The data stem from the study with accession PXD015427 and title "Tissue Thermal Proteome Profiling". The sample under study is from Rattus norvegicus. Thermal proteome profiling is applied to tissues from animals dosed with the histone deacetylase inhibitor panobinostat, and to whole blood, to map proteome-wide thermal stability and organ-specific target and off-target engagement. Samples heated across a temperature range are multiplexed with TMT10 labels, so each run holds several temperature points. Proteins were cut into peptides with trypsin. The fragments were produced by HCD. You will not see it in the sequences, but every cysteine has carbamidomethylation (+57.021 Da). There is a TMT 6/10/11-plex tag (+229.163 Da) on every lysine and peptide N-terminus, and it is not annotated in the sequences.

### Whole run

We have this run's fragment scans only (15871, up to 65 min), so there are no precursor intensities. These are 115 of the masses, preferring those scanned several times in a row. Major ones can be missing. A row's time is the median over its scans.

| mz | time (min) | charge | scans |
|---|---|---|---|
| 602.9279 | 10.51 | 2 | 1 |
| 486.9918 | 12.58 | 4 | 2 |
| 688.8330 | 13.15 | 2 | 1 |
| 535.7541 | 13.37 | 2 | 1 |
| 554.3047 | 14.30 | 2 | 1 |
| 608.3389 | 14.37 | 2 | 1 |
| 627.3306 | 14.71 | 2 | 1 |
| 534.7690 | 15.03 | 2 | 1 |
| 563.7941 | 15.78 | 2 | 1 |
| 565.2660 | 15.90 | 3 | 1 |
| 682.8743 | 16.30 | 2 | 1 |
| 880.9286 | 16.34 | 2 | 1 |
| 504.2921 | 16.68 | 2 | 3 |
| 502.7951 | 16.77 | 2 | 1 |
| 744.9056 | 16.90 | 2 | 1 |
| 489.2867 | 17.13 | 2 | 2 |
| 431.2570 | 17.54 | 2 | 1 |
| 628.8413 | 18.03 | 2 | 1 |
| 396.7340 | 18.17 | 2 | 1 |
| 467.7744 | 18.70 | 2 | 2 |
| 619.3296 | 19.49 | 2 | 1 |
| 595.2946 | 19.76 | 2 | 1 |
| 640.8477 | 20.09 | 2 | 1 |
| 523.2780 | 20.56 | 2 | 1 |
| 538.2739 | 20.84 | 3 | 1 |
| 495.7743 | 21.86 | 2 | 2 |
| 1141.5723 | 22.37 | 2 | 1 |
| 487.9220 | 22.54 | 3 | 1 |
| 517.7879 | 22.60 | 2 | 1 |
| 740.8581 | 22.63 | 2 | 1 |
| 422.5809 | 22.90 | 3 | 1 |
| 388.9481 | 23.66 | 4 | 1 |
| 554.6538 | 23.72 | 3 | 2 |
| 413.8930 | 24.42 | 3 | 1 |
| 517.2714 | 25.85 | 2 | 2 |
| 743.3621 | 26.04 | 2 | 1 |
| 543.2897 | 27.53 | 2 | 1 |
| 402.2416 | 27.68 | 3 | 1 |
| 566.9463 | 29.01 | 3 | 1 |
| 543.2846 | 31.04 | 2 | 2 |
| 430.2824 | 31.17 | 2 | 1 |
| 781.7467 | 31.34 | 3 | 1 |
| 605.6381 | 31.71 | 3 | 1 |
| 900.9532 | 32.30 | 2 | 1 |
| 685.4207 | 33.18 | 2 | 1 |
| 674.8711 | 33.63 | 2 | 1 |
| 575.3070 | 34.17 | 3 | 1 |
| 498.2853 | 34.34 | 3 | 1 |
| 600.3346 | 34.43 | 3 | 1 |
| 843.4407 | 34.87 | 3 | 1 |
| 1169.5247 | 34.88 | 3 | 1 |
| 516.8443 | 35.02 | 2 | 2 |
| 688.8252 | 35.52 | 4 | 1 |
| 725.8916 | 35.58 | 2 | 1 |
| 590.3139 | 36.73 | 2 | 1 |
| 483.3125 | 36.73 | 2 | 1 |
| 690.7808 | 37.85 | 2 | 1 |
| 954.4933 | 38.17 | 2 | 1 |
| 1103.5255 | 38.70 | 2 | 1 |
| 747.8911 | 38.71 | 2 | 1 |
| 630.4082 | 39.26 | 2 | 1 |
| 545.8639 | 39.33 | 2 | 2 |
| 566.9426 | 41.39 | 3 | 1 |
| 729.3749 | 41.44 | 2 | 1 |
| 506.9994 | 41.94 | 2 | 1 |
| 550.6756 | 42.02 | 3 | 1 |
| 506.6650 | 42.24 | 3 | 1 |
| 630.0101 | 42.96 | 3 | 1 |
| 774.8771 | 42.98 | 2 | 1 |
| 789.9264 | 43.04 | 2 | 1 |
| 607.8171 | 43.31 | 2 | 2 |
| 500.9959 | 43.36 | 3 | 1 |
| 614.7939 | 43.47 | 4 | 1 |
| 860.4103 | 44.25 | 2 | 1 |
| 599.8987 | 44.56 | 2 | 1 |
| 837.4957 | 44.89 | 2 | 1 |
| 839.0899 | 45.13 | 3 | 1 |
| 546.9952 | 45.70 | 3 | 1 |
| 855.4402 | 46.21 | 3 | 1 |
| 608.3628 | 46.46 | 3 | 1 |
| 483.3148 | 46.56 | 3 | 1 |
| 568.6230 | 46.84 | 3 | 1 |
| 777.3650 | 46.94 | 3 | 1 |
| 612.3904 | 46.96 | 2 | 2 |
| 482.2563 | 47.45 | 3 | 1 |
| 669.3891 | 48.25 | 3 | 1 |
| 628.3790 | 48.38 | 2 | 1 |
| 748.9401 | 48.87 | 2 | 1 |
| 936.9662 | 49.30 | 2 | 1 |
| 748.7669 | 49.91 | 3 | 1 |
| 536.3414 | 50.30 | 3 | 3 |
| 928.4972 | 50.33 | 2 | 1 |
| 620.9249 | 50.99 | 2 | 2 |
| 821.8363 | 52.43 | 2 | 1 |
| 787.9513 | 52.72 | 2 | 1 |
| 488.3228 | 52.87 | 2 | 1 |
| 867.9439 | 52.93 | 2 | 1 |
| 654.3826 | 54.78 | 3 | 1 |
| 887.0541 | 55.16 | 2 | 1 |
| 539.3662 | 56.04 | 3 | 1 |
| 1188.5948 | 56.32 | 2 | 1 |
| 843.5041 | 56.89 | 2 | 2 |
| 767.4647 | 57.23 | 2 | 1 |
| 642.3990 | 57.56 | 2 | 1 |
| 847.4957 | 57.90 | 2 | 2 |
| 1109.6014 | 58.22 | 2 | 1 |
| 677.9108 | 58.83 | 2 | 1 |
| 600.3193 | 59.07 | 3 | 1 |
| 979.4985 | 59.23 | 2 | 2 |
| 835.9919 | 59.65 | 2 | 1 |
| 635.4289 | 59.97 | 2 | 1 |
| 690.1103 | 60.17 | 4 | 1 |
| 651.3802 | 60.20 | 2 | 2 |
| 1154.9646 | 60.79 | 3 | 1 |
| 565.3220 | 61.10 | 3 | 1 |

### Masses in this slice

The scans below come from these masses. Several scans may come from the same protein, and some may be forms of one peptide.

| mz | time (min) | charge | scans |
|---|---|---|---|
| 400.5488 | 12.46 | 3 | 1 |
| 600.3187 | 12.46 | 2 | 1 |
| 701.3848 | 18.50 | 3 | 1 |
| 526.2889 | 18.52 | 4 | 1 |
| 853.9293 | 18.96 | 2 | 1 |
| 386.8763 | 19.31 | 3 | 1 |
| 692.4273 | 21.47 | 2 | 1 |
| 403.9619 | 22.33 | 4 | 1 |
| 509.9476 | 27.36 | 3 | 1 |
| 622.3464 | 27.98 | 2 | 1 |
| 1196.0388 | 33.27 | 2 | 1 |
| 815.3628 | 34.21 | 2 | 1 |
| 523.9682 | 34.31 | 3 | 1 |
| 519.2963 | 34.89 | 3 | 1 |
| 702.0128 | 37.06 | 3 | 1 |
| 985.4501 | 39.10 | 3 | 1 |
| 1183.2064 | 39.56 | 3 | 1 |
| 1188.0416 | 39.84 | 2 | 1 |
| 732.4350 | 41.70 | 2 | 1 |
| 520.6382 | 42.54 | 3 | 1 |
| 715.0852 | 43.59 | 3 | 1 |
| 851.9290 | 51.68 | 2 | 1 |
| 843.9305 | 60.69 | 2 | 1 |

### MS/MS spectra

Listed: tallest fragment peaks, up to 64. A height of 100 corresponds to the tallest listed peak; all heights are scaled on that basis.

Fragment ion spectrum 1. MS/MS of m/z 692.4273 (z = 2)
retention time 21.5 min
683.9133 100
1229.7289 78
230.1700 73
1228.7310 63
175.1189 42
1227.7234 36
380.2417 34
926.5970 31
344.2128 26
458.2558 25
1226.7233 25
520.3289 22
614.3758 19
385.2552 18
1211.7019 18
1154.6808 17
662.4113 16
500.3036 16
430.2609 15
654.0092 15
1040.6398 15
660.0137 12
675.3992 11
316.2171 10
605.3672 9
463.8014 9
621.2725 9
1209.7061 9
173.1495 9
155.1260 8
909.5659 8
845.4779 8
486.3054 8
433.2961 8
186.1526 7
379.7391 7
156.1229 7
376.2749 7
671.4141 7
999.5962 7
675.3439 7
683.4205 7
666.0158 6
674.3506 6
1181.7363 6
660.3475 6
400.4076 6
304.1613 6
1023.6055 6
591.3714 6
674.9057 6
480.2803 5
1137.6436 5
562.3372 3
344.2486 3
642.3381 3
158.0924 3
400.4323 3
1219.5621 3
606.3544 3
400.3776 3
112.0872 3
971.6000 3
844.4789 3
Marked peaks: 175.1189 -> y1 +R, 385.2552 -> y3 +PL, 926.5970 -> y6 +PSK, 463.8014 -> y6 2+, 1040.6398 -> y7 +N, 344.2128 -> b1 +N, 458.2558 -> b2 +N, 642.3381 -> b4 +PS, 999.5962 -> b5 +K, 500.3036 -> b5 2+, 605.3672 -> b7 2+ +PL, 158.0924 -> y1-NH3, 909.5659 -> y6-NH3, 1023.6055 -> y7-NH3, 316.2171 -> a1, 430.2609 -> a2, 971.6000 -> a5, 683.4205 -> precursor-H2O 2+, 683.9133 -> precursor-NH3 2+, 112.0872 -> R-NH3 immonium, 230.1700 -> cleaved tag
First choice: NNPSKPLR
Match probability: 0.95
Alternative assignments: none in contention

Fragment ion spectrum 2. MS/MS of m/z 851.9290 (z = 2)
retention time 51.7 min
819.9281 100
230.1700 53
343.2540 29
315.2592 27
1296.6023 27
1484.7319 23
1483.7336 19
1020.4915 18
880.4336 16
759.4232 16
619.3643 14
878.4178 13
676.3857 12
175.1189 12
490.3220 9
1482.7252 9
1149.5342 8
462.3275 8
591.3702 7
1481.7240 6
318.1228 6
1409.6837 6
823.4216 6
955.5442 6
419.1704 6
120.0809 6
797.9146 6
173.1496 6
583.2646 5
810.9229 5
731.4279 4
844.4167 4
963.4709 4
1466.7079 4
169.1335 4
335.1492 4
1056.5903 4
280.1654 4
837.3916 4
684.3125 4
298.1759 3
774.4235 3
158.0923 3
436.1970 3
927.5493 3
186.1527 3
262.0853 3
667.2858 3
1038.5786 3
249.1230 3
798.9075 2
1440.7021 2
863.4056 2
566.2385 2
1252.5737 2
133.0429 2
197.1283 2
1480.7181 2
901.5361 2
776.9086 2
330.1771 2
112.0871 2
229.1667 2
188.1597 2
Marked peaks: 175.1189 -> y1 +R, 335.1492 -> y2 +C, 436.1970 -> y3 +T, 583.2646 -> y4 +F, 684.3125 -> y5 +T, 880.4336 -> y7 +PV, 343.2540 -> b1 +I, 490.3220 -> b2 +F, 619.3643 -> b3 +E, 676.3857 -> b4 +G, 823.4216 -> b5 +M(ox), 158.0923 -> y1-NH3, 318.1228 -> y2-NH3, 419.1704 -> y3-NH3, 566.2385 -> y4-NH3, 667.2858 -> y5-NH3, 863.4056 -> y7-NH3, 963.4709 -> y8-CH4SO, 1020.4915 -> y9-CH4SO, 1149.5342 -> y10-CH4SO, 1296.6023 -> y11-CH4SO, 759.4232 -> b5-CH4SO, 955.5442 -> b7-CH4SO, 1056.5903 -> b8-CH4SO, 315.2592 -> a1, 462.3275 -> a2, 591.3702 -> a3, 819.9281 -> precursor-CH4SO 2+, 280.1654 -> internal-PVT-H2O, 298.1759 -> internal-PVT, 112.0871 -> R-NH3 immonium, 120.0809 -> F immonium, 133.0429 -> C(cam) immonium, 230.1700 -> cleaved tag
First choice: IFEGM(ox)PVTFTCR
Match probability: 0.99
Alternative assignments: none in contention

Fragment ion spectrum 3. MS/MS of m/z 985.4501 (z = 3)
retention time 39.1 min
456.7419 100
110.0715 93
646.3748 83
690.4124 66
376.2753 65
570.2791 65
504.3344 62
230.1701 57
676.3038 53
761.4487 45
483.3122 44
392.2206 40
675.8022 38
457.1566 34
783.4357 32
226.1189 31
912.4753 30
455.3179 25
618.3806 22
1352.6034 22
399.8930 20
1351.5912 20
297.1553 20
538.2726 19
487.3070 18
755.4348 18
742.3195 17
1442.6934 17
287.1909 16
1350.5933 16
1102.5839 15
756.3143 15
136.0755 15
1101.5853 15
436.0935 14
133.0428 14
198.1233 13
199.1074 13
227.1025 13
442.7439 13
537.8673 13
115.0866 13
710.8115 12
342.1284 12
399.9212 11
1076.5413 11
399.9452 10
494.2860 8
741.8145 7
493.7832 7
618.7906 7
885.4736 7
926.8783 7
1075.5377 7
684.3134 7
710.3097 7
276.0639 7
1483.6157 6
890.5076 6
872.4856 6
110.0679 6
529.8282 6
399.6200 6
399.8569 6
Marked peaks: 376.2753 -> y1 +K, 504.3344 -> y2 +Q, 690.4124 -> y3 +W, 761.4487 -> y4 +A, 493.7832 -> y6 2+ +PQ, 1101.5853 -> y7 +D, 287.1909 -> b1 +G, 483.3122 -> b3 +PV, 646.3748 -> b4 +Y, 783.4357 -> b5 +H, 392.2206 -> b5 2+, 912.4753 -> b6 +E, 456.7419 -> b6 2+, 1075.5377 -> b7 +Y, 538.2726 -> b7 2+, 1350.5933 -> b9 +CD, 675.8022 -> b9 2+, 487.3070 -> y2-NH3, 872.4856 -> y5-NH3, 455.3179 -> a3, 618.3806 -> a4, 755.4348 -> a5, 198.1233 -> internal-PQ-CO, 199.1074 -> internal-PE-CO, 226.1189 -> internal-PQ, 227.1025 -> internal-PE, 276.0639 -> internal-CD, 297.1553 -> internal-PQA, 342.1284 -> internal-PED, 436.0935 -> internal-CDC, 457.1566 -> internal-PEDD, 110.0715 -> H immonium, 133.0428 -> C(cam) immonium, 136.0755 -> Y immonium, 230.1701 -> cleaved tag, 494.2860 -> y6 2+ isotope, 676.3038 -> b9 2+ isotope, 1076.5413 -> b7 isotope, 1102.5839 -> y7 isotope, 1351.5912 -> b9 isotope, 1352.6034 -> b9 2nd isotope
First choice: GPVYHEYCDCPEDDPQAWQK via the M+2 peak
Match probability: 0.99
Alternative assignments: none in contention

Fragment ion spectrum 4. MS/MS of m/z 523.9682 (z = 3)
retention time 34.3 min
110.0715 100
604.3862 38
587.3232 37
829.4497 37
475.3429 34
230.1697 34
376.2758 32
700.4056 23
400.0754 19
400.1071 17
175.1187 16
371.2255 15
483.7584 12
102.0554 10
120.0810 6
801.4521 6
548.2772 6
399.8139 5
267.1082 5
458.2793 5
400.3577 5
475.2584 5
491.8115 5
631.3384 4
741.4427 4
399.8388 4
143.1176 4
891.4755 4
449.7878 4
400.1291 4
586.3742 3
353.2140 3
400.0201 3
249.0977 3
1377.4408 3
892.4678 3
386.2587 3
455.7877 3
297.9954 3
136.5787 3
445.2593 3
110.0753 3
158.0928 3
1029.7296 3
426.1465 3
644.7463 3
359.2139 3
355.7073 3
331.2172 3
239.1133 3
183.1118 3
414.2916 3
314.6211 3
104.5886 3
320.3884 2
Marked peaks: 376.2758 -> y1 +K, 475.3429 -> y2 +V, 604.3862 -> y3 +E, 741.4427 -> y4 +H, 371.2255 -> y4 2+, 359.2139 -> b1 +E, 458.2793 -> b2 +V, 587.3232 -> b3 +E, 700.4056 -> b4 +L, 829.4497 -> b5 +E, 483.7584 -> b6 2+ +H, 548.2772 -> b7 2+ +E, 586.3742 -> y3-H2O, 331.2172 -> a1, 801.4521 -> a5, 239.1133 -> internal-EH-CO, 249.0977 -> internal-EH-H2O, 267.1082 -> internal-EH, 102.0554 -> E immonium, 110.0715 -> H immonium, 230.1697 -> cleaved tag
First choice: EVELEHEVK
Match probability: 0.99
Alternative assignments: none in contention

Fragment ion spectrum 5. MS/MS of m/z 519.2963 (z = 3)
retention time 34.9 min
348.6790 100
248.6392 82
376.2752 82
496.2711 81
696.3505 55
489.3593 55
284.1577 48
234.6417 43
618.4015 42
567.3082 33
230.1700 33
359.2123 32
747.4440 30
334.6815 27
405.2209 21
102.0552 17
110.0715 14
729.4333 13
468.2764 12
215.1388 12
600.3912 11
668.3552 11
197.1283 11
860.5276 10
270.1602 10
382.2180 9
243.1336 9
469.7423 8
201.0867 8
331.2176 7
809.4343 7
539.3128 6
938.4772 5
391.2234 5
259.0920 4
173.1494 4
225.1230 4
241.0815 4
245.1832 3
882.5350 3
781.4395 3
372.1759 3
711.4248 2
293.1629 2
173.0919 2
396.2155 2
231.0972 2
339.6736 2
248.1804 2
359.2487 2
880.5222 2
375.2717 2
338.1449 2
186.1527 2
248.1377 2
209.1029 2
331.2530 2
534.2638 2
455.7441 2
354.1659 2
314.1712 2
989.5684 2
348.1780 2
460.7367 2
Marked peaks: 376.2752 -> y1 +K, 489.3593 -> y2 +L, 245.1832 -> y2 2+, 618.4015 -> y3 +E, 747.4440 -> y4 +E, 860.5276 -> y5 +L, 989.5684 -> y6 +E, 359.2123 -> b1 +E, 496.2711 -> b2 +H, 248.6392 -> b2 2+, 567.3082 -> b3 +A, 284.1577 -> b3 2+, 696.3505 -> b4 +E, 348.6790 -> b4 2+, 809.4343 -> b5 +L, 405.2209 -> b5 2+, 938.4772 -> b6 +E, 469.7423 -> b6 2+, 534.2638 -> b7 2+ +E, 359.2487 -> y1-NH3, 600.3912 -> y3-H2O, 729.4333 -> y4-H2O, 339.6736 -> b4-H2O 2+, 396.2155 -> b5-H2O 2+, 460.7367 -> b6-H2O 2+, 331.2176 -> a1, 468.2764 -> a2, 539.3128 -> a3, 668.3552 -> a4, 781.4395 -> a5, 173.0919 -> internal-AE-CO, 201.0867 -> internal-AE, 209.1029 -> internal-HA, 215.1388 -> internal-EL-CO, 225.1230 -> internal-EL-H2O, 231.0972 -> internal-EE-CO, 241.0815 -> internal-EE-H2O, 243.1336 -> internal-EL, 259.0920 -> internal-EE, 314.1712 -> internal-AEL, 338.1449 -> internal-HAE, 354.1659 -> internal-ELE-H2O, 372.1759 -> internal-ELE, 102.0552 -> E immonium, 110.0715 -> H immonium, 230.1700 -> cleaved tag
First choice: EHAELEELK
Match probability: 0.99
Alternative assignments: none in contention

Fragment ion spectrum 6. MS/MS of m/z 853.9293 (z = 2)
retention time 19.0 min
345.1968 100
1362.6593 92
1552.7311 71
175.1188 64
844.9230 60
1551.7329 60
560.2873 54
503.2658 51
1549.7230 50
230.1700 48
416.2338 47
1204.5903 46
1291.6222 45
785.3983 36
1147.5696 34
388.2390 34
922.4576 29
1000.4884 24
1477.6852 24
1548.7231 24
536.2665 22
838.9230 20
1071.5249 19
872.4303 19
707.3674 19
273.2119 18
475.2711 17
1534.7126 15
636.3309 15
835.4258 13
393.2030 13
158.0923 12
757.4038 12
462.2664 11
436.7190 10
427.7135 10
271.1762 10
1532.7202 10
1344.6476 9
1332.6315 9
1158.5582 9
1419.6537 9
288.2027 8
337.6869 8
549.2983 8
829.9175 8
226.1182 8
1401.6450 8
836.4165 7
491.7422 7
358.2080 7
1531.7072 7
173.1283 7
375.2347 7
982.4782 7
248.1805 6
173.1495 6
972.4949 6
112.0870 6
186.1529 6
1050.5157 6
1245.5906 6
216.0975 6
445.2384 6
Marked peaks: 175.1188 -> y1 +R, 288.2027 -> y2 +I, 375.2347 -> y3 +S, 462.2664 -> y4 +S, 549.2983 -> y5 +S, 636.3309 -> y6 +S, 707.3674 -> y7 +A, 835.4258 -> y8 +Q, 922.4576 -> y9 +S, 1050.5157 -> y10 +Q, 1147.5696 -> y11 +P, 1204.5903 -> y12 +G, 1291.6222 -> y13 +S, 1362.6593 -> y14 +A, 345.1968 -> b1 +D, 416.2338 -> b2 +A, 503.2658 -> b3 +S, 560.2873 -> b4 +G, 785.3983 -> b6 +PQ, 872.4303 -> b7 +S, 1000.4884 -> b8 +Q, 1071.5249 -> b9 +A, 1158.5582 -> b10 +S, 1245.5906 -> b11 +S, 1332.6315 -> b12 +S, 1419.6537 -> b13 +S, 158.0923 -> y1-NH3, 271.1762 -> y2-NH3, 358.2080 -> y3-NH3, 445.2384 -> y4-NH3, 1344.6476 -> y14-H2O, 982.4782 -> b8-H2O, 1401.6450 -> b13-H2O, 388.2390 -> a2, 475.2711 -> a3, 757.4038 -> a6, 972.4949 -> a8, 844.9230 -> precursor-H2O 2+, 216.0975 -> internal-QS, 226.1182 -> internal-PQ, 112.0870 -> R-NH3 immonium, 230.1700 -> cleaved tag
First choice: DASGPQSQASSSSIR
Match probability: 0.99
Alternative assignments: none in contention

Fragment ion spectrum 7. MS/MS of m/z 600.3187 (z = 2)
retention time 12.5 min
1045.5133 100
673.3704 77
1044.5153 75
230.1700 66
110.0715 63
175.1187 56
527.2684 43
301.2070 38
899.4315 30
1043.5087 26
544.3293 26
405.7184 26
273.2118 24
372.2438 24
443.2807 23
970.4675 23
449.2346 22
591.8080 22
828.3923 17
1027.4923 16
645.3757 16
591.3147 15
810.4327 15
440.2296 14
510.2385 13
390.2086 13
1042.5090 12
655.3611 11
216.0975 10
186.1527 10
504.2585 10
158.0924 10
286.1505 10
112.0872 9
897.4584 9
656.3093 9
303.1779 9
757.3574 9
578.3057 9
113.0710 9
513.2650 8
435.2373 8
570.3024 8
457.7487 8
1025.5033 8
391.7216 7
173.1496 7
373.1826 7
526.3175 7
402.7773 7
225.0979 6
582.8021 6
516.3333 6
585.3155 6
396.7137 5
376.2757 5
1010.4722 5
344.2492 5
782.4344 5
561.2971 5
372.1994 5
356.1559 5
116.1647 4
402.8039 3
Marked peaks: 175.1187 -> y1 +R, 303.1779 -> y2 +Q, 390.2086 -> y3 +S, 527.2684 -> y4 +H, 656.3093 -> y5 +E, 757.3574 -> y6 +T, 828.3923 -> y7 +A, 899.4315 -> y8 +A, 301.2070 -> b1 +A, 372.2438 -> b2 +A, 443.2807 -> b3 +A, 544.3293 -> b4 +T, 673.3704 -> b5 +E, 810.4327 -> b6 +H, 405.7184 -> b6 2+, 897.4584 -> b7 +S, 449.2346 -> b7 2+, 513.2650 -> b8 2+ +Q, 158.0924 -> y1-NH3, 286.1505 -> y2-NH3, 372.1994 -> y3-H2O, 373.1826 -> y3-NH3, 510.2385 -> y4-NH3, 526.3175 -> b4-H2O, 655.3611 -> b5-H2O, 396.7137 -> b6-H2O 2+, 440.2296 -> b7-H2O 2+, 504.2585 -> b8-H2O 2+, 273.2118 -> a1, 344.2492 -> a2, 516.3333 -> a4, 645.3757 -> a5, 782.4344 -> a6, 591.3147 -> precursor-H2O 2+, 591.8080 -> precursor-NH3 2+, 216.0975 -> internal-SQ, 225.0979 -> internal-HS, 110.0715 -> H immonium, 112.0872 -> R-NH3 immonium, 230.1700 -> cleaved tag
First choice: AAATEHSQR
Match probability: 0.99
Alternative assignments: none in contention

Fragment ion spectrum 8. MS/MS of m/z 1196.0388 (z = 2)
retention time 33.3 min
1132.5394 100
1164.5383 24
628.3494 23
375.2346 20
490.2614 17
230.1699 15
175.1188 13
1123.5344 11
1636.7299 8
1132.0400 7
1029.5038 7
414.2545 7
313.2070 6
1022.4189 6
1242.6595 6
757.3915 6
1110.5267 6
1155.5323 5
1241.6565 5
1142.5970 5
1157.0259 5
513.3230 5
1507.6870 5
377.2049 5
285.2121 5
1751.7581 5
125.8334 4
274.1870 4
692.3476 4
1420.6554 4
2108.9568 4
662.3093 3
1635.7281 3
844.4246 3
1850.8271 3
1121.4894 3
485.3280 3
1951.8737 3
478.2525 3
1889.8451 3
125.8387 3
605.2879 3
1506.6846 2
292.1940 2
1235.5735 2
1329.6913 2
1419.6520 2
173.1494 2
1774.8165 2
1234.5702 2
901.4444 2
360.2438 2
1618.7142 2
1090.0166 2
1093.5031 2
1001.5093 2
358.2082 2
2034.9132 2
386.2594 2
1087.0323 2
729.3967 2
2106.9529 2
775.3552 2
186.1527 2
Marked peaks: 175.1188 -> y1 +R, 274.1870 -> y2 +V, 375.2346 -> y3 +T, 490.2614 -> y4 +D, 605.2879 -> y5 +D, 377.2049 -> b1 +M(ox), 478.2525 -> b2 +T, 692.3476 -> b4 +VD, 1093.5031 -> b8, 358.2082 -> y3-NH3, 775.3552 -> y7-CH4SO, 1022.4189 -> y9-CH4SO, 1121.4894 -> y10-CH4SO, 1234.5702 -> y11-CH4SO, 1419.6520 -> y13-CH4SO, 1506.6846 -> y14-CH4SO, 1635.7281 -> y15-CH4SO, 414.2545 -> b2-CH4SO, 513.3230 -> b3-CH4SO, 628.3494 -> b4-CH4SO, 757.3915 -> b5-CH4SO, 844.4246 -> b6-CH4SO, 901.4444 -> b7-CH4SO, 1029.5038 -> b8-CH4SO, 1241.6565 -> b10-CH4SO, 230.1699 -> cleaved tag, 1235.5735 -> y11-CH4SO isotope, 1242.6595 -> b10-CH4SO isotope, 1420.6554 -> y13-CH4SO isotope
First choice: M(ox)TVDESGQLVSCSM(ox)DDTVR
Match probability: 0.99
Alternative assignments: none in contention

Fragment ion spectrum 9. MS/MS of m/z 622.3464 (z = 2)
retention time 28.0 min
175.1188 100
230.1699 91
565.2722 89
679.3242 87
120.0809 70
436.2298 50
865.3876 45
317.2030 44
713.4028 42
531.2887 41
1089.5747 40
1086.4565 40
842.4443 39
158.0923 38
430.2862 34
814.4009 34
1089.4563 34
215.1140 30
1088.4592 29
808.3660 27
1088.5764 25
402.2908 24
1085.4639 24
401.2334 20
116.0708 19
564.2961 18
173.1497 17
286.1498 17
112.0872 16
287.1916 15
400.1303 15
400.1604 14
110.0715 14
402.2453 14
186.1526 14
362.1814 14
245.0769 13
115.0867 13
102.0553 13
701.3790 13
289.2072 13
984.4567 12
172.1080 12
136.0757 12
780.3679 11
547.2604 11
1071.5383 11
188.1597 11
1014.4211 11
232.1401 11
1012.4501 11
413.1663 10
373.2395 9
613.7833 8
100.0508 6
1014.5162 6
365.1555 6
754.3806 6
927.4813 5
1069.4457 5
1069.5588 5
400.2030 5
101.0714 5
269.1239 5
Marked peaks: 175.1188 -> y1 +R, 402.2453 -> y3 +VQ, 531.2887 -> y4 +E, 814.4009 -> y7 +PAD, 927.4813 -> y8 +L, 317.2030 -> b1 +S, 430.2862 -> b2 +L, 713.4028 -> b5 +PAD, 842.4443 -> b6 +E, 158.0923 -> y1-NH3, 286.1498 -> y2-NH3, 289.2072 -> a1, 402.2908 -> a2, 413.1663 -> internal-PADE, 101.0714 -> Q immonium, 102.0553 -> E immonium, 112.0872 -> R-NH3 immonium, 230.1699 -> cleaved tag
First choice: SLPADEVQR
Match probability: 0.99
Alternative assignments: none in contention
Apparently also in the isolation window: GNYDEGFGR, 2+, precursor 622.30. Ions: 232.1401 -> y2, 401.2334 -> b2, 436.2298 -> y4, 564.2961 -> b3, 565.2722 -> y5, 679.3242 -> b4, 808.3660 -> b5, 865.3876 -> b6, 1012.4501 -> b7

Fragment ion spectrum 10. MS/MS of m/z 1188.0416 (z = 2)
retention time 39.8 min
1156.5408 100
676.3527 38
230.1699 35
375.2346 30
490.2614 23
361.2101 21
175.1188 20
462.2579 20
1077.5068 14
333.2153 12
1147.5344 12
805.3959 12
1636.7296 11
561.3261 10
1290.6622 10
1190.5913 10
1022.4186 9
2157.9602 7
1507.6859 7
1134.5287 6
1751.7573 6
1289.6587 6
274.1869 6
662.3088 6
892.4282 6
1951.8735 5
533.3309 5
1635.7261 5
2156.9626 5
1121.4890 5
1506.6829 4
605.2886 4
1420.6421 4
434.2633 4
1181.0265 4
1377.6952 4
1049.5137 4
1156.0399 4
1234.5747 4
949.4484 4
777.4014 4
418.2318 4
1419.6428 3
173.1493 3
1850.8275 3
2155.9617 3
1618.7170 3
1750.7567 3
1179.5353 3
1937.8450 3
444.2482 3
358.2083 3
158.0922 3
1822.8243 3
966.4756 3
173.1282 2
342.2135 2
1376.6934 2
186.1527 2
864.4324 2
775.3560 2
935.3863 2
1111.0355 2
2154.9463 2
Compared with scan 8, this peptide measures about 15.99 Da lighter. Recurring here: scan 8's y1, y2, y3, y4 and y5. Moved by the same mass: scan 8's b1 to 361.2101, b2 to 462.2579, b4 to 676.3527, b8 to 1077.5068.
Marked peaks: 175.1188 -> y1 +R, 274.1869 -> y2 +V, 375.2346 -> y3 +T, 490.2614 -> y4 +D, 605.2886 -> y5 +D, 361.2101 -> b1 +M, 462.2579 -> b2 +T, 561.3261 -> b3 +V, 676.3527 -> b4 +D, 805.3959 -> b5 +E, 892.4282 -> b6 +S, 949.4484 -> b7 +G, 1077.5068 -> b8 +Q, 1190.5913 -> b9 +L, 1289.6587 -> b10 +V, 1376.6934 -> b11 +S, 158.0922 -> y1-NH3, 358.2083 -> y3-NH3, 775.3560 -> y7-CH4SO, 935.3863 -> y8-CH4SO, 1022.4186 -> y9-CH4SO, 1121.4890 -> y10-CH4SO, 1234.5747 -> y11-CH4SO, 1419.6428 -> y13-CH4SO, 1506.6829 -> y14-CH4SO, 1635.7261 -> y15-CH4SO, 1750.7567 -> y16-CH4SO, 444.2482 -> b2-H2O, 333.2153 -> a1, 434.2633 -> a2, 533.3309 -> a3, 777.4014 -> a5, 864.4324 -> a6, 1049.5137 -> a8, 1156.0399 -> precursor-CH4SO 2+, 1179.5353 -> precursor-NH3 2+, 230.1699 -> cleaved tag, 1377.6952 -> b11 isotope, 1420.6421 -> y13-CH4SO isotope, 1507.6859 -> y14-CH4SO isotope, 1751.7573 -> y16-CH4SO isotope
First choice: MTVDESGQLVSCSM(ox)DDTVR
Match probability: 0.99
Alternative assignments: none in contention

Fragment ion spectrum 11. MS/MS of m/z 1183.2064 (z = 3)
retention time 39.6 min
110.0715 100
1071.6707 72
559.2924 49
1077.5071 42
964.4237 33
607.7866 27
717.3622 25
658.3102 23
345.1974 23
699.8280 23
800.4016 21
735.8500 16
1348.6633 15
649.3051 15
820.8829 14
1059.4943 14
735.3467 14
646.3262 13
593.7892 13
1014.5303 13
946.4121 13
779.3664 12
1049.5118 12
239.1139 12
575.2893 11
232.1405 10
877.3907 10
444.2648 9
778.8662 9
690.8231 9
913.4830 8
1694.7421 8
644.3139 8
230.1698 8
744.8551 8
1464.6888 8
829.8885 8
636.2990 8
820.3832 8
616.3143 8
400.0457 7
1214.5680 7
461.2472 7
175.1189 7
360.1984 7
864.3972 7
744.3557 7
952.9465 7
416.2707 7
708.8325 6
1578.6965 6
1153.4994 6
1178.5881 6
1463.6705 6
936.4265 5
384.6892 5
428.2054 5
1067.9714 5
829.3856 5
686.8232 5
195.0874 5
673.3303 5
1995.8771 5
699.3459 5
Marked peaks: 175.1189 -> y1 +R, 232.1405 -> y2 +G, 360.1984 -> y3 +Q, 461.2472 -> y4 +T, 575.2893 -> y5 +N, 646.3262 -> y6 +A, 864.3972 -> y8 +M(ox)A, 345.1974 -> b1 +D, 444.2648 -> b2 +V, 559.2924 -> b3 +D, 616.3143 -> b4 +G, 717.3622 -> b5 +T, 877.3907 -> b6 +C, 964.4237 -> b7 +S, 1077.5071 -> b8 +L, 1214.5680 -> b9 +H, 607.7866 -> b9 2+, 658.3102 -> b10 2+ +T, 708.8325 -> b11 2+ +T, 744.3557 -> b12 2+ +A, 800.4016 -> y8-CH4SO, 913.4830 -> y9-CH4SO, 1014.5303 -> y10-CH4SO, 1348.6633 -> y13-CH4SO, 699.3459 -> b5-H2O, 946.4121 -> b7-H2O, 1059.4943 -> b8-H2O, 649.3051 -> b10-H2O 2+, 699.8280 -> b11-H2O 2+, 735.3467 -> b12-H2O 2+, 778.8662 -> b13-H2O 2+, 829.3856 -> b14-H2O 2+, 416.2707 -> a2, 936.4265 -> a7, 1049.5118 -> a8, 239.1139 -> internal-HT, 110.0715 -> H immonium, 230.1698 -> cleaved tag, 735.8500 -> b12-H2O 2+ isotope, 744.8551 -> b12 2+ isotope, 779.3664 -> b13-H2O 2+ isotope, 829.8885 -> b14-H2O 2+ isotope
First choice: DVDGTCSLHTTASTLDDDGNYTIM(ox)AANTQGR via the M+2 peak
Match probability: 0.95
Alternative assignments: none in contention

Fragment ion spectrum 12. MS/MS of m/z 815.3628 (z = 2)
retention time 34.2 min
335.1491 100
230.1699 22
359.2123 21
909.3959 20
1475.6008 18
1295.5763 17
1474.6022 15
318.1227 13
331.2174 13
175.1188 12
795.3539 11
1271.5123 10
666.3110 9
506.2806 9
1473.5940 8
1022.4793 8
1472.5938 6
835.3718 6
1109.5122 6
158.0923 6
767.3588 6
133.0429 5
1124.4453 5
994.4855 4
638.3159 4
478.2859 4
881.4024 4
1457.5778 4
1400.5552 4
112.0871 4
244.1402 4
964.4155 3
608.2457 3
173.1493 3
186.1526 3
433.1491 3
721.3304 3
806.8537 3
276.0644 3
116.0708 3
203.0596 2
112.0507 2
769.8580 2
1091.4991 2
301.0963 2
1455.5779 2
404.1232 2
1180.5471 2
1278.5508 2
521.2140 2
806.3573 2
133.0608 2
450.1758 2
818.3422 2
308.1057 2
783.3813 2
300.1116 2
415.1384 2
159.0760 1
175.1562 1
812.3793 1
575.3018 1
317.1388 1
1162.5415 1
Marked peaks: 175.1188 -> y1 +R, 335.1491 -> y2 +C, 450.1758 -> y3 +D, 521.2140 -> y4 +A, 608.2457 -> y5 +S, 721.3304 -> y6 +L, 835.3718 -> y7 +N, 964.4155 -> y8 +E, 1124.4453 -> y9 +C, 1271.5123 -> y10 +F, 359.2123 -> b1 +E, 506.2806 -> b2 +F, 666.3110 -> b3 +C, 795.3539 -> b4 +E, 909.3959 -> b5 +N, 1022.4793 -> b6 +L, 1109.5122 -> b7 +S, 1180.5471 -> b8 +A, 1295.5763 -> b9 +D, 158.0923 -> y1-NH3, 317.1388 -> y2-H2O, 318.1227 -> y2-NH3, 433.1491 -> y3-NH3, 818.3422 -> y7-NH3, 1091.4991 -> b7-H2O, 1162.5415 -> b8-H2O, 1278.5508 -> b9-NH3, 331.2174 -> a1, 478.2859 -> a2, 638.3159 -> a3, 767.3588 -> a4, 881.4024 -> a5, 994.4855 -> a6, 806.3573 -> precursor-H2O 2+, 806.8537 -> precursor-NH3 2+, 159.0760 -> internal-SA, 276.0644 -> internal-DC, 308.1057 -> internal-FC, 404.1232 -> internal-CEN, 112.0871 -> R-NH3 immonium, 133.0429 -> C(cam) immonium, 230.1699 -> cleaved tag
First choice: EFCENLSADCR
Match probability: 0.99
Alternative assignments: none in contention

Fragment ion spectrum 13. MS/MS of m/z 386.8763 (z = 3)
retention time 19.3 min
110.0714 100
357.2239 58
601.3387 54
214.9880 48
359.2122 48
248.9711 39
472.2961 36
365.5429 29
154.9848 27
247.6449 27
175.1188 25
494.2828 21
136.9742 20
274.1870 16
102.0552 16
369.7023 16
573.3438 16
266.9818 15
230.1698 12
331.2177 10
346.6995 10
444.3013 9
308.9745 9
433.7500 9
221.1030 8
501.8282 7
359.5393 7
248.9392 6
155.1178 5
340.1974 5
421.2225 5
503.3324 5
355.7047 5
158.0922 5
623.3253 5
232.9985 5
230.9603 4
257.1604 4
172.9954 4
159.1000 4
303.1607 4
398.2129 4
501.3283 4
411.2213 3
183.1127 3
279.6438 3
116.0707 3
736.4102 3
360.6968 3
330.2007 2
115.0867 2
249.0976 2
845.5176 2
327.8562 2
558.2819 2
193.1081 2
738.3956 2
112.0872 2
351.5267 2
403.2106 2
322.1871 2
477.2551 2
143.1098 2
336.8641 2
Marked peaks: 175.1188 -> y1 +R, 274.1870 -> y2 +V, 421.2225 -> y3 +M(ox), 558.2819 -> y4 +H, 279.6438 -> y4 2+, 359.2122 -> b1 +E, 472.2961 -> b2 +L, 601.3387 -> b3 +E, 738.3956 -> b4 +H, 369.7023 -> b4 2+, 158.0922 -> y1-NH3, 257.1604 -> y2-NH3, 357.2239 -> y3-CH4SO, 403.2106 -> y3-H2O, 494.2828 -> y4-CH4SO, 247.6449 -> y4-CH4SO 2+, 623.3253 -> y5-CH4SO, 736.4102 -> y6-CH4SO, 360.6968 -> b4-H2O 2+, 331.2177 -> a1, 444.3013 -> a2, 573.3438 -> a3, 365.5429 -> precursor-CH4SO 3+, 102.0552 -> E immonium, 110.0714 -> H immonium, 112.0872 -> R-NH3 immonium, 230.1698 -> cleaved tag
First choice: ELEHM(ox)VR
Match probability: 0.99
Alternative assignments: none in contention

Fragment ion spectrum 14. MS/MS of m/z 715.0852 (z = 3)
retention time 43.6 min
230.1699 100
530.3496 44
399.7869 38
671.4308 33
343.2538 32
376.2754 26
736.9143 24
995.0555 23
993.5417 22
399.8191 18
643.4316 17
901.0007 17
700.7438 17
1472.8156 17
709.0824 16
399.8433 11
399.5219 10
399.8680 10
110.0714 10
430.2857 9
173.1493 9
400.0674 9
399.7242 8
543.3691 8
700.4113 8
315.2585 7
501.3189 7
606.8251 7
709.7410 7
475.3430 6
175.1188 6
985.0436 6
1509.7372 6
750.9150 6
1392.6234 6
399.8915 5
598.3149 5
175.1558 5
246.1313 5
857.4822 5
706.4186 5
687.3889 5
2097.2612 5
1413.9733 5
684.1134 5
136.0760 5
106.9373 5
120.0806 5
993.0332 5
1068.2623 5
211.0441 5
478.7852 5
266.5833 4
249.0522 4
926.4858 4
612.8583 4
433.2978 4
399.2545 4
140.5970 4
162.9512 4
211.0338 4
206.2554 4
Marked peaks: 376.2754 -> y1 +K, 433.2978 -> y2 +G, 530.3496 -> y3 +P, 643.4316 -> y4 +L, 501.3189 -> y7 2+ +TTR, 1472.8156 -> y12, 736.9143 -> y12 2+, 857.4822 -> y14 2+ +LQ, 901.0007 -> y15 2+ +S, 343.2538 -> b1 +L, 430.2857 -> b2 +S, 543.3691 -> b3 +L, 671.4308 -> b4 +Q, 750.9150 -> b12 2+, 315.2585 -> a1, 709.0824 -> precursor-H2O 3+, 230.1699 -> cleaved tag
First choice: LSLQPTSGETTRLPGK
Match probability: 0.95
Alternative assignments: none in contention

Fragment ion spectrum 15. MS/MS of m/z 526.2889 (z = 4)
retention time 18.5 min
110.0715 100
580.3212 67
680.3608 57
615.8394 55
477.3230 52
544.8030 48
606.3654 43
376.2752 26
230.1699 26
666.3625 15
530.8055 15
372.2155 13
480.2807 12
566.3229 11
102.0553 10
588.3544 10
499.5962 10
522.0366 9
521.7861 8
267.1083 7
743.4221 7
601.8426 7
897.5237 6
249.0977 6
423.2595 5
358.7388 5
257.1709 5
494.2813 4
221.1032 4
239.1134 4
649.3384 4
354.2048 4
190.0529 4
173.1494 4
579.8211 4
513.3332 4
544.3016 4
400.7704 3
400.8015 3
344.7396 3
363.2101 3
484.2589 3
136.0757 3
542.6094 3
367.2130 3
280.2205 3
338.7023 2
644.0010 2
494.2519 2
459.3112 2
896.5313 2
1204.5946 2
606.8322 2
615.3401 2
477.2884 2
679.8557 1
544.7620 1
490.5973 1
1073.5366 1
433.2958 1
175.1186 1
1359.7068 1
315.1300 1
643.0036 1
Marked peaks: 376.2752 -> y1 +K, 477.3230 -> y2 +T, 606.3654 -> y3 +E, 743.4221 -> y4 +H, 372.2155 -> y4 2+, 358.7388 -> b2 2+ +KE, 423.2595 -> b3 2+ +E, 480.2807 -> b4 2+ +N, 544.8030 -> b5 2+ +E, 580.3212 -> b6 2+ +A, 615.8394 -> b7 2+ +A, 1359.7068 -> b8 +E, 680.3608 -> b8 2+, 499.5962 -> b9 3+ +H, 542.6094 -> b10 3+ +E, 459.3112 -> y2-H2O, 588.3544 -> y3-H2O, 363.2101 -> y4-H2O 2+, 606.8322 -> b7-H2O 2+, 521.7861 -> precursor-H2O 4+, 522.0366 -> precursor-NH3 4+, 239.1134 -> internal-EH-CO, 249.0977 -> internal-EH-H2O, 267.1083 -> internal-EH, 315.1300 -> internal-NEA, 102.0553 -> E immonium, 110.0715 -> H immonium, 230.1699 -> cleaved tag
First choice: KEENEAAEHETK
Match probability: 0.99
Alternative assignments: none in contention

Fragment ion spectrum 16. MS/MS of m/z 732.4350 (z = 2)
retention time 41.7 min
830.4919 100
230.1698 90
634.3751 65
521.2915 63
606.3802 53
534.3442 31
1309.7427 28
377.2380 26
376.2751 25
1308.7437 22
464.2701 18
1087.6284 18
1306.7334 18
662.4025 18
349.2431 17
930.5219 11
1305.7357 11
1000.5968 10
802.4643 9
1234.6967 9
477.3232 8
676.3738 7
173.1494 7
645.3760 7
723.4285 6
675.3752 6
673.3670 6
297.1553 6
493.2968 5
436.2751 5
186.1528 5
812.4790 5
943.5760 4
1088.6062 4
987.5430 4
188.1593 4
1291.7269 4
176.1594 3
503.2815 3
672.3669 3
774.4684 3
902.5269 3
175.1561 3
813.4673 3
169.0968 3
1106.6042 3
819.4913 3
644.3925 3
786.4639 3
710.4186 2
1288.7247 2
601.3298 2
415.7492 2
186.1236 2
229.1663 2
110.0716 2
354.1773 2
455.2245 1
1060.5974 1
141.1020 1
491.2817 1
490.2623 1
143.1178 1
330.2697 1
Marked peaks: 376.2751 -> y1 +K, 477.3232 -> y2 +T, 534.3442 -> y3 +G, 662.4025 -> y4 +Q, 830.4919 -> y6 +PA, 415.7492 -> y6 2+, 943.5760 -> y7 +L, 1000.5968 -> y8 +G, 1087.6284 -> y9 +S, 377.2380 -> b1 +F, 464.2701 -> b2 +S, 521.2915 -> b3 +G, 634.3751 -> b4 +L, 802.4643 -> b6 +PA, 930.5219 -> b7 +Q, 987.5430 -> b8 +G, 644.3925 -> y4-H2O, 645.3760 -> y4-NH3, 812.4790 -> y6-H2O, 813.4673 -> y6-NH3, 503.2815 -> b3-H2O, 349.2431 -> a1, 436.2751 -> a2, 493.2968 -> a3, 606.3802 -> a4, 774.4684 -> a6, 902.5269 -> a7, 723.4285 -> precursor-H2O 2+, 141.1020 -> internal-PA-CO, 169.0968 -> internal-PA, 297.1553 -> internal-PAQ, 354.1773 -> internal-PAQG, 455.2245 -> internal-PAQGT, 230.1698 -> cleaved tag
First choice: FSGLPAQGTK
Match probability: 0.99
Alternative assignments: none in contention

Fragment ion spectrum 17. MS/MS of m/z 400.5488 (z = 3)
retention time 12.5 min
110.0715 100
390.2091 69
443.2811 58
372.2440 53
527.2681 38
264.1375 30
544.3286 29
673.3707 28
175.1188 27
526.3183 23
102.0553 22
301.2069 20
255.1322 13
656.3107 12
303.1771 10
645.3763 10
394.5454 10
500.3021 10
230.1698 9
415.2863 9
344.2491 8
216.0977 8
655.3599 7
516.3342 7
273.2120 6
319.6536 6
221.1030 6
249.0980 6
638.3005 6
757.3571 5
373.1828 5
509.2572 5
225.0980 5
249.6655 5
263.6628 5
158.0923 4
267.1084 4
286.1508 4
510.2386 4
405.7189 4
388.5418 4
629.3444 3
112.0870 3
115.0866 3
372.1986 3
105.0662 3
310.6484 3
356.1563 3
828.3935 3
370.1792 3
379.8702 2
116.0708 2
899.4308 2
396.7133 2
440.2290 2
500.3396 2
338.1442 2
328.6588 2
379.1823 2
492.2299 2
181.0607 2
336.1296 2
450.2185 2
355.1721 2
The same neutral mass as scan 7, at another charge and at about the same time. Shared peaks include that scan's y1, y2, y3, y4, y5, y6, y7 and y8.
Marked peaks: 175.1188 -> y1 +R, 303.1771 -> y2 +Q, 390.2091 -> y3 +S, 527.2681 -> y4 +H, 264.1375 -> y4 2+, 656.3107 -> y5 +E, 328.6588 -> y5 2+, 757.3571 -> y6 +T, 379.1823 -> y6 2+, 828.3935 -> y7 +A, 899.4308 -> y8 +A, 450.2185 -> y8 2+, 301.2069 -> b1 +A, 372.2440 -> b2 +A, 443.2811 -> b3 +A, 544.3286 -> b4 +T, 673.3707 -> b5 +E, 405.7189 -> b6 2+ +H, 158.0923 -> y1-NH3, 286.1508 -> y2-NH3, 372.1986 -> y3-H2O, 373.1828 -> y3-NH3, 509.2572 -> y4-H2O, 510.2386 -> y4-NH3, 255.1322 -> y4-H2O 2+, 638.3005 -> y5-H2O, 319.6536 -> y5-H2O 2+, 370.1792 -> y6-H2O 2+, 526.3183 -> b4-H2O, 655.3599 -> b5-H2O, 396.7133 -> b6-H2O 2+, 440.2290 -> b7-H2O 2+, 273.2120 -> a1, 344.2491 -> a2, 415.2863 -> a3, 516.3342 -> a4, 645.3763 -> a5, 394.5454 -> precursor-H2O 3+, 216.0977 -> internal-SQ, 225.0980 -> internal-HS, 249.0980 -> internal-EH-H2O, 267.1084 -> internal-EH, 102.0553 -> E immonium, 110.0715 -> H immonium, 112.0870 -> R-NH3 immonium, 230.1698 -> cleaved tag
First choice: AAATEHSQR
Match probability: 0.99
Alternative assignments: none in contention

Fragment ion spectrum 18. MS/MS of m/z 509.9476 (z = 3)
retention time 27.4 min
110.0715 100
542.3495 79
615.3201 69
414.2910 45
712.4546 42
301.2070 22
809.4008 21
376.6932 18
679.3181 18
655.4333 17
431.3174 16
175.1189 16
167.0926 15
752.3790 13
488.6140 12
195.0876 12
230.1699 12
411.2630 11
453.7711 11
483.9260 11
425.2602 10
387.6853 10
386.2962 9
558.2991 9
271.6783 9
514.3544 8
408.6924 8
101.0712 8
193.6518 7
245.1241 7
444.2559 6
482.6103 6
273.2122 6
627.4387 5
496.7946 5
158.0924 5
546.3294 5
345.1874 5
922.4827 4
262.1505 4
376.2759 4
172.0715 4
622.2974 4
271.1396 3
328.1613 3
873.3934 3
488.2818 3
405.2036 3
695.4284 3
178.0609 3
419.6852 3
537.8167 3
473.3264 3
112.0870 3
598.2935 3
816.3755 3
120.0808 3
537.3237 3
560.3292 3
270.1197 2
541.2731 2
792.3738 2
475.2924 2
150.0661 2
Marked peaks: 175.1189 -> y1 +R, 262.1505 -> y2 +S, 622.2974 -> y5 +NVM(ox), 679.3181 -> y6 +G, 816.3755 -> y7 +H, 408.6924 -> y7 2+, 873.3934 -> y8 +G, 301.2070 -> b1 +A, 414.2910 -> b2 +I, 542.3495 -> b3 +Q, 655.4333 -> b4 +I, 712.4546 -> b5 +G, 425.2602 -> b6 2+ +H, 453.7711 -> b7 2+ +G, 560.3292 -> b9 2+ +NV, 158.0924 -> y1-NH3, 245.1241 -> y2-NH3, 345.1874 -> y3-CH4SO, 444.2559 -> y4-CH4SO, 558.2991 -> y5-CH4SO, 615.3201 -> y6-CH4SO, 752.3790 -> y7-CH4SO, 376.6932 -> y7-CH4SO 2+, 809.4008 -> y8-CH4SO, 922.4827 -> y9-CH4SO, 695.4284 -> b5-NH3, 273.2122 -> a1, 386.2962 -> a2, 514.3544 -> a3, 627.4387 -> a4, 488.6140 -> precursor-CH4SO 3+, 167.0926 -> internal-GH-CO, 172.0715 -> internal-GN, 195.0876 -> internal-GH, 271.1396 -> internal-GNV, 101.0712 -> Q immonium, 110.0715 -> H immonium, 112.0870 -> R-NH3 immonium, 230.1699 -> cleaved tag
First choice: AIQIGHGNVM(ox)SR
Match probability: 0.99
Alternative assignments: none in contention

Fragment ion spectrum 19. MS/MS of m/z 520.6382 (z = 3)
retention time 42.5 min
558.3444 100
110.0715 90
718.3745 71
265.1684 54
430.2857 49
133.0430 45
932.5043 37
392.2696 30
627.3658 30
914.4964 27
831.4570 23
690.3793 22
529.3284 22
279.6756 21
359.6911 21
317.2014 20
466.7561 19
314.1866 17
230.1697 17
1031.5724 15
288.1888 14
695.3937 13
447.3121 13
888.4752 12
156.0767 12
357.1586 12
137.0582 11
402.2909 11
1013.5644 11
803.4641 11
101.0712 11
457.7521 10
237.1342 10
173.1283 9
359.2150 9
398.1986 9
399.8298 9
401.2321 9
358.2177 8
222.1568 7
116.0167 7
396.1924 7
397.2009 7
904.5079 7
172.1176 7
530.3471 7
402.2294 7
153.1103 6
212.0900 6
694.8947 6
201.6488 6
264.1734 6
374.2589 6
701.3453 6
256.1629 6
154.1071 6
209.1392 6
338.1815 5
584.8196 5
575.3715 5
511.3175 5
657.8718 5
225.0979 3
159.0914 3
Marked peaks: 529.3284 -> y2 +H(ox)K, 265.1684 -> y2 2+, 317.2014 -> b1 +S, 430.2857 -> b2 +I, 558.3444 -> b3 +Q, 718.3745 -> b4 +C, 831.4570 -> b5 +L, 932.5043 -> b6 +T, 1031.5724 -> b7 +V, 511.3175 -> y2-H2O, 701.3453 -> b4-NH3, 914.4964 -> b6-H2O, 1013.5644 -> b7-H2O, 402.2909 -> a2, 530.3471 -> a3, 690.3793 -> a4, 803.4641 -> a5, 904.5079 -> a6, 101.0712 -> Q immonium, 110.0715 -> H immonium, 133.0430 -> C(cam) immonium, 230.1697 -> cleaved tag
First choice: SIQCLTVH(ox)K
Match probability: 0.90
Alternative assignments: none in contention

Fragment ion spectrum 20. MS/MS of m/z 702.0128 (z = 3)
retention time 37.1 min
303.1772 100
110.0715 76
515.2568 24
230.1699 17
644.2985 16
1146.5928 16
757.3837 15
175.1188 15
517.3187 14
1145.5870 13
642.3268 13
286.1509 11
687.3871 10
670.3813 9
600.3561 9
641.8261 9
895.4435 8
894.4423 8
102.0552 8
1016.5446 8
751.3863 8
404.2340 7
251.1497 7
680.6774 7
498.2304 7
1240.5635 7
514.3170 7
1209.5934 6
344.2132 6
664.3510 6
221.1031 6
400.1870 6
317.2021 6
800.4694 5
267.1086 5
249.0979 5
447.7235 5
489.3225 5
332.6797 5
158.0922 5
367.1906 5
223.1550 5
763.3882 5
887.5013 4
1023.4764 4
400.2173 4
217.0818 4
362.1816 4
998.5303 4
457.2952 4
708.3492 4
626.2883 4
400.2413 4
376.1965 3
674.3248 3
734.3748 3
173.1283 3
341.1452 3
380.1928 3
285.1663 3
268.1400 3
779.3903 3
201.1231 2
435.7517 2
Marked peaks: 175.1188 -> y1 +R, 303.1772 -> y2 +Q, 515.2568 -> y4 +PD, 644.2985 -> y5 +E, 757.3837 -> y6 +L, 894.4423 -> y7 +H, 447.7235 -> y7 2+, 1023.4764 -> y8 +E, 317.2021 -> b1 +S, 404.2340 -> b2 +S, 517.3187 -> b3 +L, 664.3510 -> b4 +M(ox), 751.3863 -> b5 +S, 1209.5934 -> b9, 158.0922 -> y1-NH3, 285.1663 -> y2-H2O, 286.1509 -> y2-NH3, 498.2304 -> y4-NH3, 626.2883 -> y5-H2O, 600.3561 -> b4-CH4SO, 687.3871 -> b5-CH4SO, 800.4694 -> b6-CH4SO, 887.5013 -> b7-CH4SO, 1016.5446 -> b8-CH4SO, 1145.5870 -> b9-CH4SO, 489.3225 -> a3, 173.1283 -> internal-SL-CO, 201.1231 -> internal-SL, 217.0818 -> internal-SE, 223.1550 -> internal-HL-CO, 249.0979 -> internal-EH-H2O, 251.1497 -> internal-HL, 267.1086 -> internal-EH, 341.1452 -> internal-PDQ, 362.1816 -> internal-EHL-H2O, 380.1928 -> internal-EHL, 102.0552 -> E immonium, 110.0715 -> H immonium, 230.1699 -> cleaved tag, 895.4435 -> y7 isotope, 1146.5928 -> b9-CH4SO isotope
First choice: SSLM(ox)SLSEEHLEPDQR via the M+1 peak
Match probability: 0.99
Alternative assignments: none in contention

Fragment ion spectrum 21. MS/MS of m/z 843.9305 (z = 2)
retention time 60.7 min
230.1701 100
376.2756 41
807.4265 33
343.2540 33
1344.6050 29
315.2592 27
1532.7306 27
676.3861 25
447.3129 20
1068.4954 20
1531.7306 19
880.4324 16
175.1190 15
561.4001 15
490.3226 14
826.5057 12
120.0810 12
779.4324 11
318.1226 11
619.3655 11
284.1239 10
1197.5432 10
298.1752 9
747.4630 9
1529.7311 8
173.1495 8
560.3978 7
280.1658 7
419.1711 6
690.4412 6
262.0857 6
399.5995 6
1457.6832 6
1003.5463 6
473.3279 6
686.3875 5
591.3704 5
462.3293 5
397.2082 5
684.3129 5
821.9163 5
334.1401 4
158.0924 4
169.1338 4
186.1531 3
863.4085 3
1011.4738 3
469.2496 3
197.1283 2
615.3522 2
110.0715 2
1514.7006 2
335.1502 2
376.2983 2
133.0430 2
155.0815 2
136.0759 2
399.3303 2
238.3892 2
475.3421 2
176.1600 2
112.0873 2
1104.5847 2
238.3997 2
Compared with scan 2, this peptide measures about 16.00 Da lighter. Recurring here: scan 2's b1, b2, b3, b4, y1, y2, y5 and y7. Moved by the same mass: that scan's b5 to 807.4265.
Marked peaks: 175.1190 -> y1 +R, 335.1502 -> y2 +C, 684.3129 -> y5 +TFT, 880.4324 -> y7 +PV, 1011.4738 -> y8 +M, 1068.4954 -> y9 +G, 1197.5432 -> y10 +E, 1344.6050 -> y11 +F, 343.2540 -> b1 +I, 490.3226 -> b2 +F, 619.3655 -> b3 +E, 676.3861 -> b4 +G, 807.4265 -> b5 +M, 1003.5463 -> b7 +PV, 158.0924 -> y1-NH3, 318.1226 -> y2-NH3, 419.1711 -> y3-NH3, 863.4085 -> y7-NH3, 315.2592 -> a1, 462.3293 -> a2, 591.3704 -> a3, 779.4324 -> a5, 169.1338 -> internal-PV-CO, 197.1283 -> internal-PV, 262.0857 -> internal-TC, 280.1658 -> internal-PVT-H2O, 298.1752 -> internal-PVT, 334.1401 -> internal-FEG, 112.0873 -> R-NH3 immonium, 120.0810 -> F immonium, 133.0430 -> C(cam) immonium, 230.1701 -> cleaved tag
First choice: IFEGMPVTFTCR
Match probability: 0.99
Alternative assignments: none in contention

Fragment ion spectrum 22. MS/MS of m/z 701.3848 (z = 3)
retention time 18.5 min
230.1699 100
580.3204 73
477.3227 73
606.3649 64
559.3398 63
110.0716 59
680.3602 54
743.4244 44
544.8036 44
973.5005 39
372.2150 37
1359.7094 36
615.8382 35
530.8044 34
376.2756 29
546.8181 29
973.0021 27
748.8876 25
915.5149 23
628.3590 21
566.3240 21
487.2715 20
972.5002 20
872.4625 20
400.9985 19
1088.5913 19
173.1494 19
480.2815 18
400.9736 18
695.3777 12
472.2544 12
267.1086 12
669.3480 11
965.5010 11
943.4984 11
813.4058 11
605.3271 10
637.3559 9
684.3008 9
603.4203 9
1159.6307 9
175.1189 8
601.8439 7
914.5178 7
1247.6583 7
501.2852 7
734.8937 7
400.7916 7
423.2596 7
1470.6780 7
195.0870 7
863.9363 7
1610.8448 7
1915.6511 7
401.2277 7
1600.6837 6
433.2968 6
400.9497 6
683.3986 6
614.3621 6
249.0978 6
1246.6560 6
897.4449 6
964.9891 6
The same neutral mass as scan 15, in a different charge state and at about the same time. Shared peaks include scan 15's b7 2+, b8, b8 2+, y1, y2, y3, y4 and y4 2+.
Marked peaks: 376.2756 -> y1 +K, 477.3227 -> y2 +T, 606.3649 -> y3 +E, 743.4244 -> y4 +H, 372.2150 -> y4 2+, 872.4625 -> y5 +E, 943.4984 -> y6 +A, 472.2544 -> y6 2+, 423.2596 -> b3 2+ +KEE, 480.2815 -> b4 2+ +N, 1088.5913 -> b5 +E, 544.8036 -> b5 2+, 1159.6307 -> b6 +A, 580.3204 -> b6 2+, 615.8382 -> b7 2+ +A, 1359.7094 -> b8 +E, 680.3602 -> b8 2+, 748.8876 -> b9 2+ +H, 813.4058 -> b10 2+ +E, 863.9363 -> b11 2+ +T, 695.3777 -> precursor-H2O 3+, 249.0978 -> internal-EH-H2O, 267.1086 -> internal-EH, 110.0716 -> H immonium, 230.1699 -> cleaved tag
First choice: KEENEAAEHETK
Match probability: 0.99
Alternative assignments: none in contention

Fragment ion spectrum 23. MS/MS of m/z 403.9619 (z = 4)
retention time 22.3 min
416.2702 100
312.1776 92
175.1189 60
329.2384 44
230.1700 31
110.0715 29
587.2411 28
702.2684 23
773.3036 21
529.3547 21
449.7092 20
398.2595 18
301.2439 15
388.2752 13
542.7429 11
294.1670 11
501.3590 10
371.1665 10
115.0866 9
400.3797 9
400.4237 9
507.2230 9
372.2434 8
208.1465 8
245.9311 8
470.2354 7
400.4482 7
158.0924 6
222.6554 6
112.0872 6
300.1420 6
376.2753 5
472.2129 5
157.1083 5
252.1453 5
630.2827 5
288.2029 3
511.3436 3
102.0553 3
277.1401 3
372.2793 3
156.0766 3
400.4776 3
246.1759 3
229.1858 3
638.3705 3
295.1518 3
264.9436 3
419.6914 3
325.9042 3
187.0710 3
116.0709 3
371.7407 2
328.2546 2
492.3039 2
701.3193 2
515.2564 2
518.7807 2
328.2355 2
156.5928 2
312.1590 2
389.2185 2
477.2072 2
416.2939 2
Marked peaks: 175.1189 -> y1 +R, 312.1776 -> y2 +H, 156.5928 -> y2 2+, 449.7092 -> y7 2+, 300.1420 -> y7 3+, 507.2230 -> y8 2+ +D, 542.7429 -> y9 2+ +A, 329.2384 -> b1 +V, 416.2702 -> b2 +S, 529.3547 -> b3 +L, 157.1083 -> y1-H2O, 158.0924 -> y1-NH3, 294.1670 -> y2-H2O, 295.1518 -> y2-NH3, 398.2595 -> b2-H2O, 511.3436 -> b3-H2O, 301.2439 -> a1, 388.2752 -> a2, 501.3590 -> a3, 187.0710 -> internal-AD, 472.2129 -> internal-GREE, 102.0553 -> E immonium, 110.0715 -> H immonium, 112.0872 -> R-NH3 immonium, 230.1700 -> cleaved tag
First choice: VSLADGREEDHR
Match probability: 0.99
Alternative assignments: none in contention

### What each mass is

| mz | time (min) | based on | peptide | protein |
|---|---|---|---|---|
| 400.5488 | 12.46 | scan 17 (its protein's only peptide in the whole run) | AAATEHSQR | Psmd3 (rests on one peptide) |
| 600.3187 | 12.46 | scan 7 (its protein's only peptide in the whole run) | AAATEHSQR | Psmd3 (rests on one peptide) |
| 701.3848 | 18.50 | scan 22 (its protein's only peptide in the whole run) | KEENEAAEHETK | Slc43a3 (rests on one peptide) |
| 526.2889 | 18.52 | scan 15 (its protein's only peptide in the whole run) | KEENEAAEHETK | Slc43a3 (rests on one peptide) |
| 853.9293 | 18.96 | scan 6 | DASGPQSQASSSSIR | Il16 |
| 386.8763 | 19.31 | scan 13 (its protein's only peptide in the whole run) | ELEHM(ox)VR | Dtd1 (rests on one peptide) |
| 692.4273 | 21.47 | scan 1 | NNPSKPLR | Wdr1 |
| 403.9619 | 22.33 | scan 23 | VSLADGREEDHR | Polr1e |
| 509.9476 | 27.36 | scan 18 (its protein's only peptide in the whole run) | AIQIGHGNVM(ox)SR | Zbp1 (rests on one peptide) |
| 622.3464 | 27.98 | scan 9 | SLPADEVQR | Polr1e |
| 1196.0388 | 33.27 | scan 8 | M(ox)TVDESGQLVSCSM(ox)DDTVR | Wdr1 |
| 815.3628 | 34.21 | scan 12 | EFCENLSADCR | Ppp2r1a |
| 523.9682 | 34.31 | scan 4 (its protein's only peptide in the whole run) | EVELEHEVK | Rab11fip4 (rests on one peptide) |
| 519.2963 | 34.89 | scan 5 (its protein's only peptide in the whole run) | EHAELEELK | Irag2 (rests on one peptide) |
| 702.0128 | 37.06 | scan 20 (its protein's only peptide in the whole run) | SSLM(ox)SLSEEHLEPDQR via the M+1 peak | Akap13 (rests on one peptide) |
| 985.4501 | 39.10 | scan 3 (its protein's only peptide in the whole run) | GPVYHEYCDCPEDDPQAWQK via the M+2 peak | Poglut3 (rests on one peptide) |
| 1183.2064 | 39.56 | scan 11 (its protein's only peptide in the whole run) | DVDGTCSLHTTASTLDDDGNYTIM(ox)AANTQGR via the M+2 peak | Palld (rests on one peptide) |
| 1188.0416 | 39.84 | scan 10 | MTVDESGQLVSCSM(ox)DDTVR | Wdr1 |
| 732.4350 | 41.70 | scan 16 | FSGLPAQGTK | Il16 |
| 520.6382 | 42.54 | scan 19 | SIQCLTVH(ox)K | Wdr1 |
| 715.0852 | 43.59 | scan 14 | LSLQPTSGETTRLPGK | Il16 |
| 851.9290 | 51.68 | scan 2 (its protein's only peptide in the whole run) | IFEGM(ox)PVTFTCR | Palld (rests on one peptide) |
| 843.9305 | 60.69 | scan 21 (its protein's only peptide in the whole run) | IFEGMPVTFTCR | Palld (rests on one peptide) |

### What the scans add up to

- Scans 1, 8, 10 and 19: 3 peptides of WD repeat-containing protein 1 (Wdr1, Q5RKI0). These scans cover residues 307-314, 322-330 and 371-389 of its 606 residues.
- Scans 2, 11 and 21: 2 peptides of Palladin, cytoskeletal associated protein (Palld, A0A8I6ADX4). These scans cover residues 1038-1049 and 1079-1109 of its 1409 residues.
- Scans 6, 14 and 16: 3 peptides of Pro-interleukin-16 (Il16, A0A8I6AF93). These scans cover residues 923-937, 959-974 and 980-989 of its 1425 residues.
- Scans 9 and 23: 2 peptides of RNA polymerase I subunit E (Polr1e, F7ESP7). These scans cover residues 305-313 and 427-438 of its 462 residues.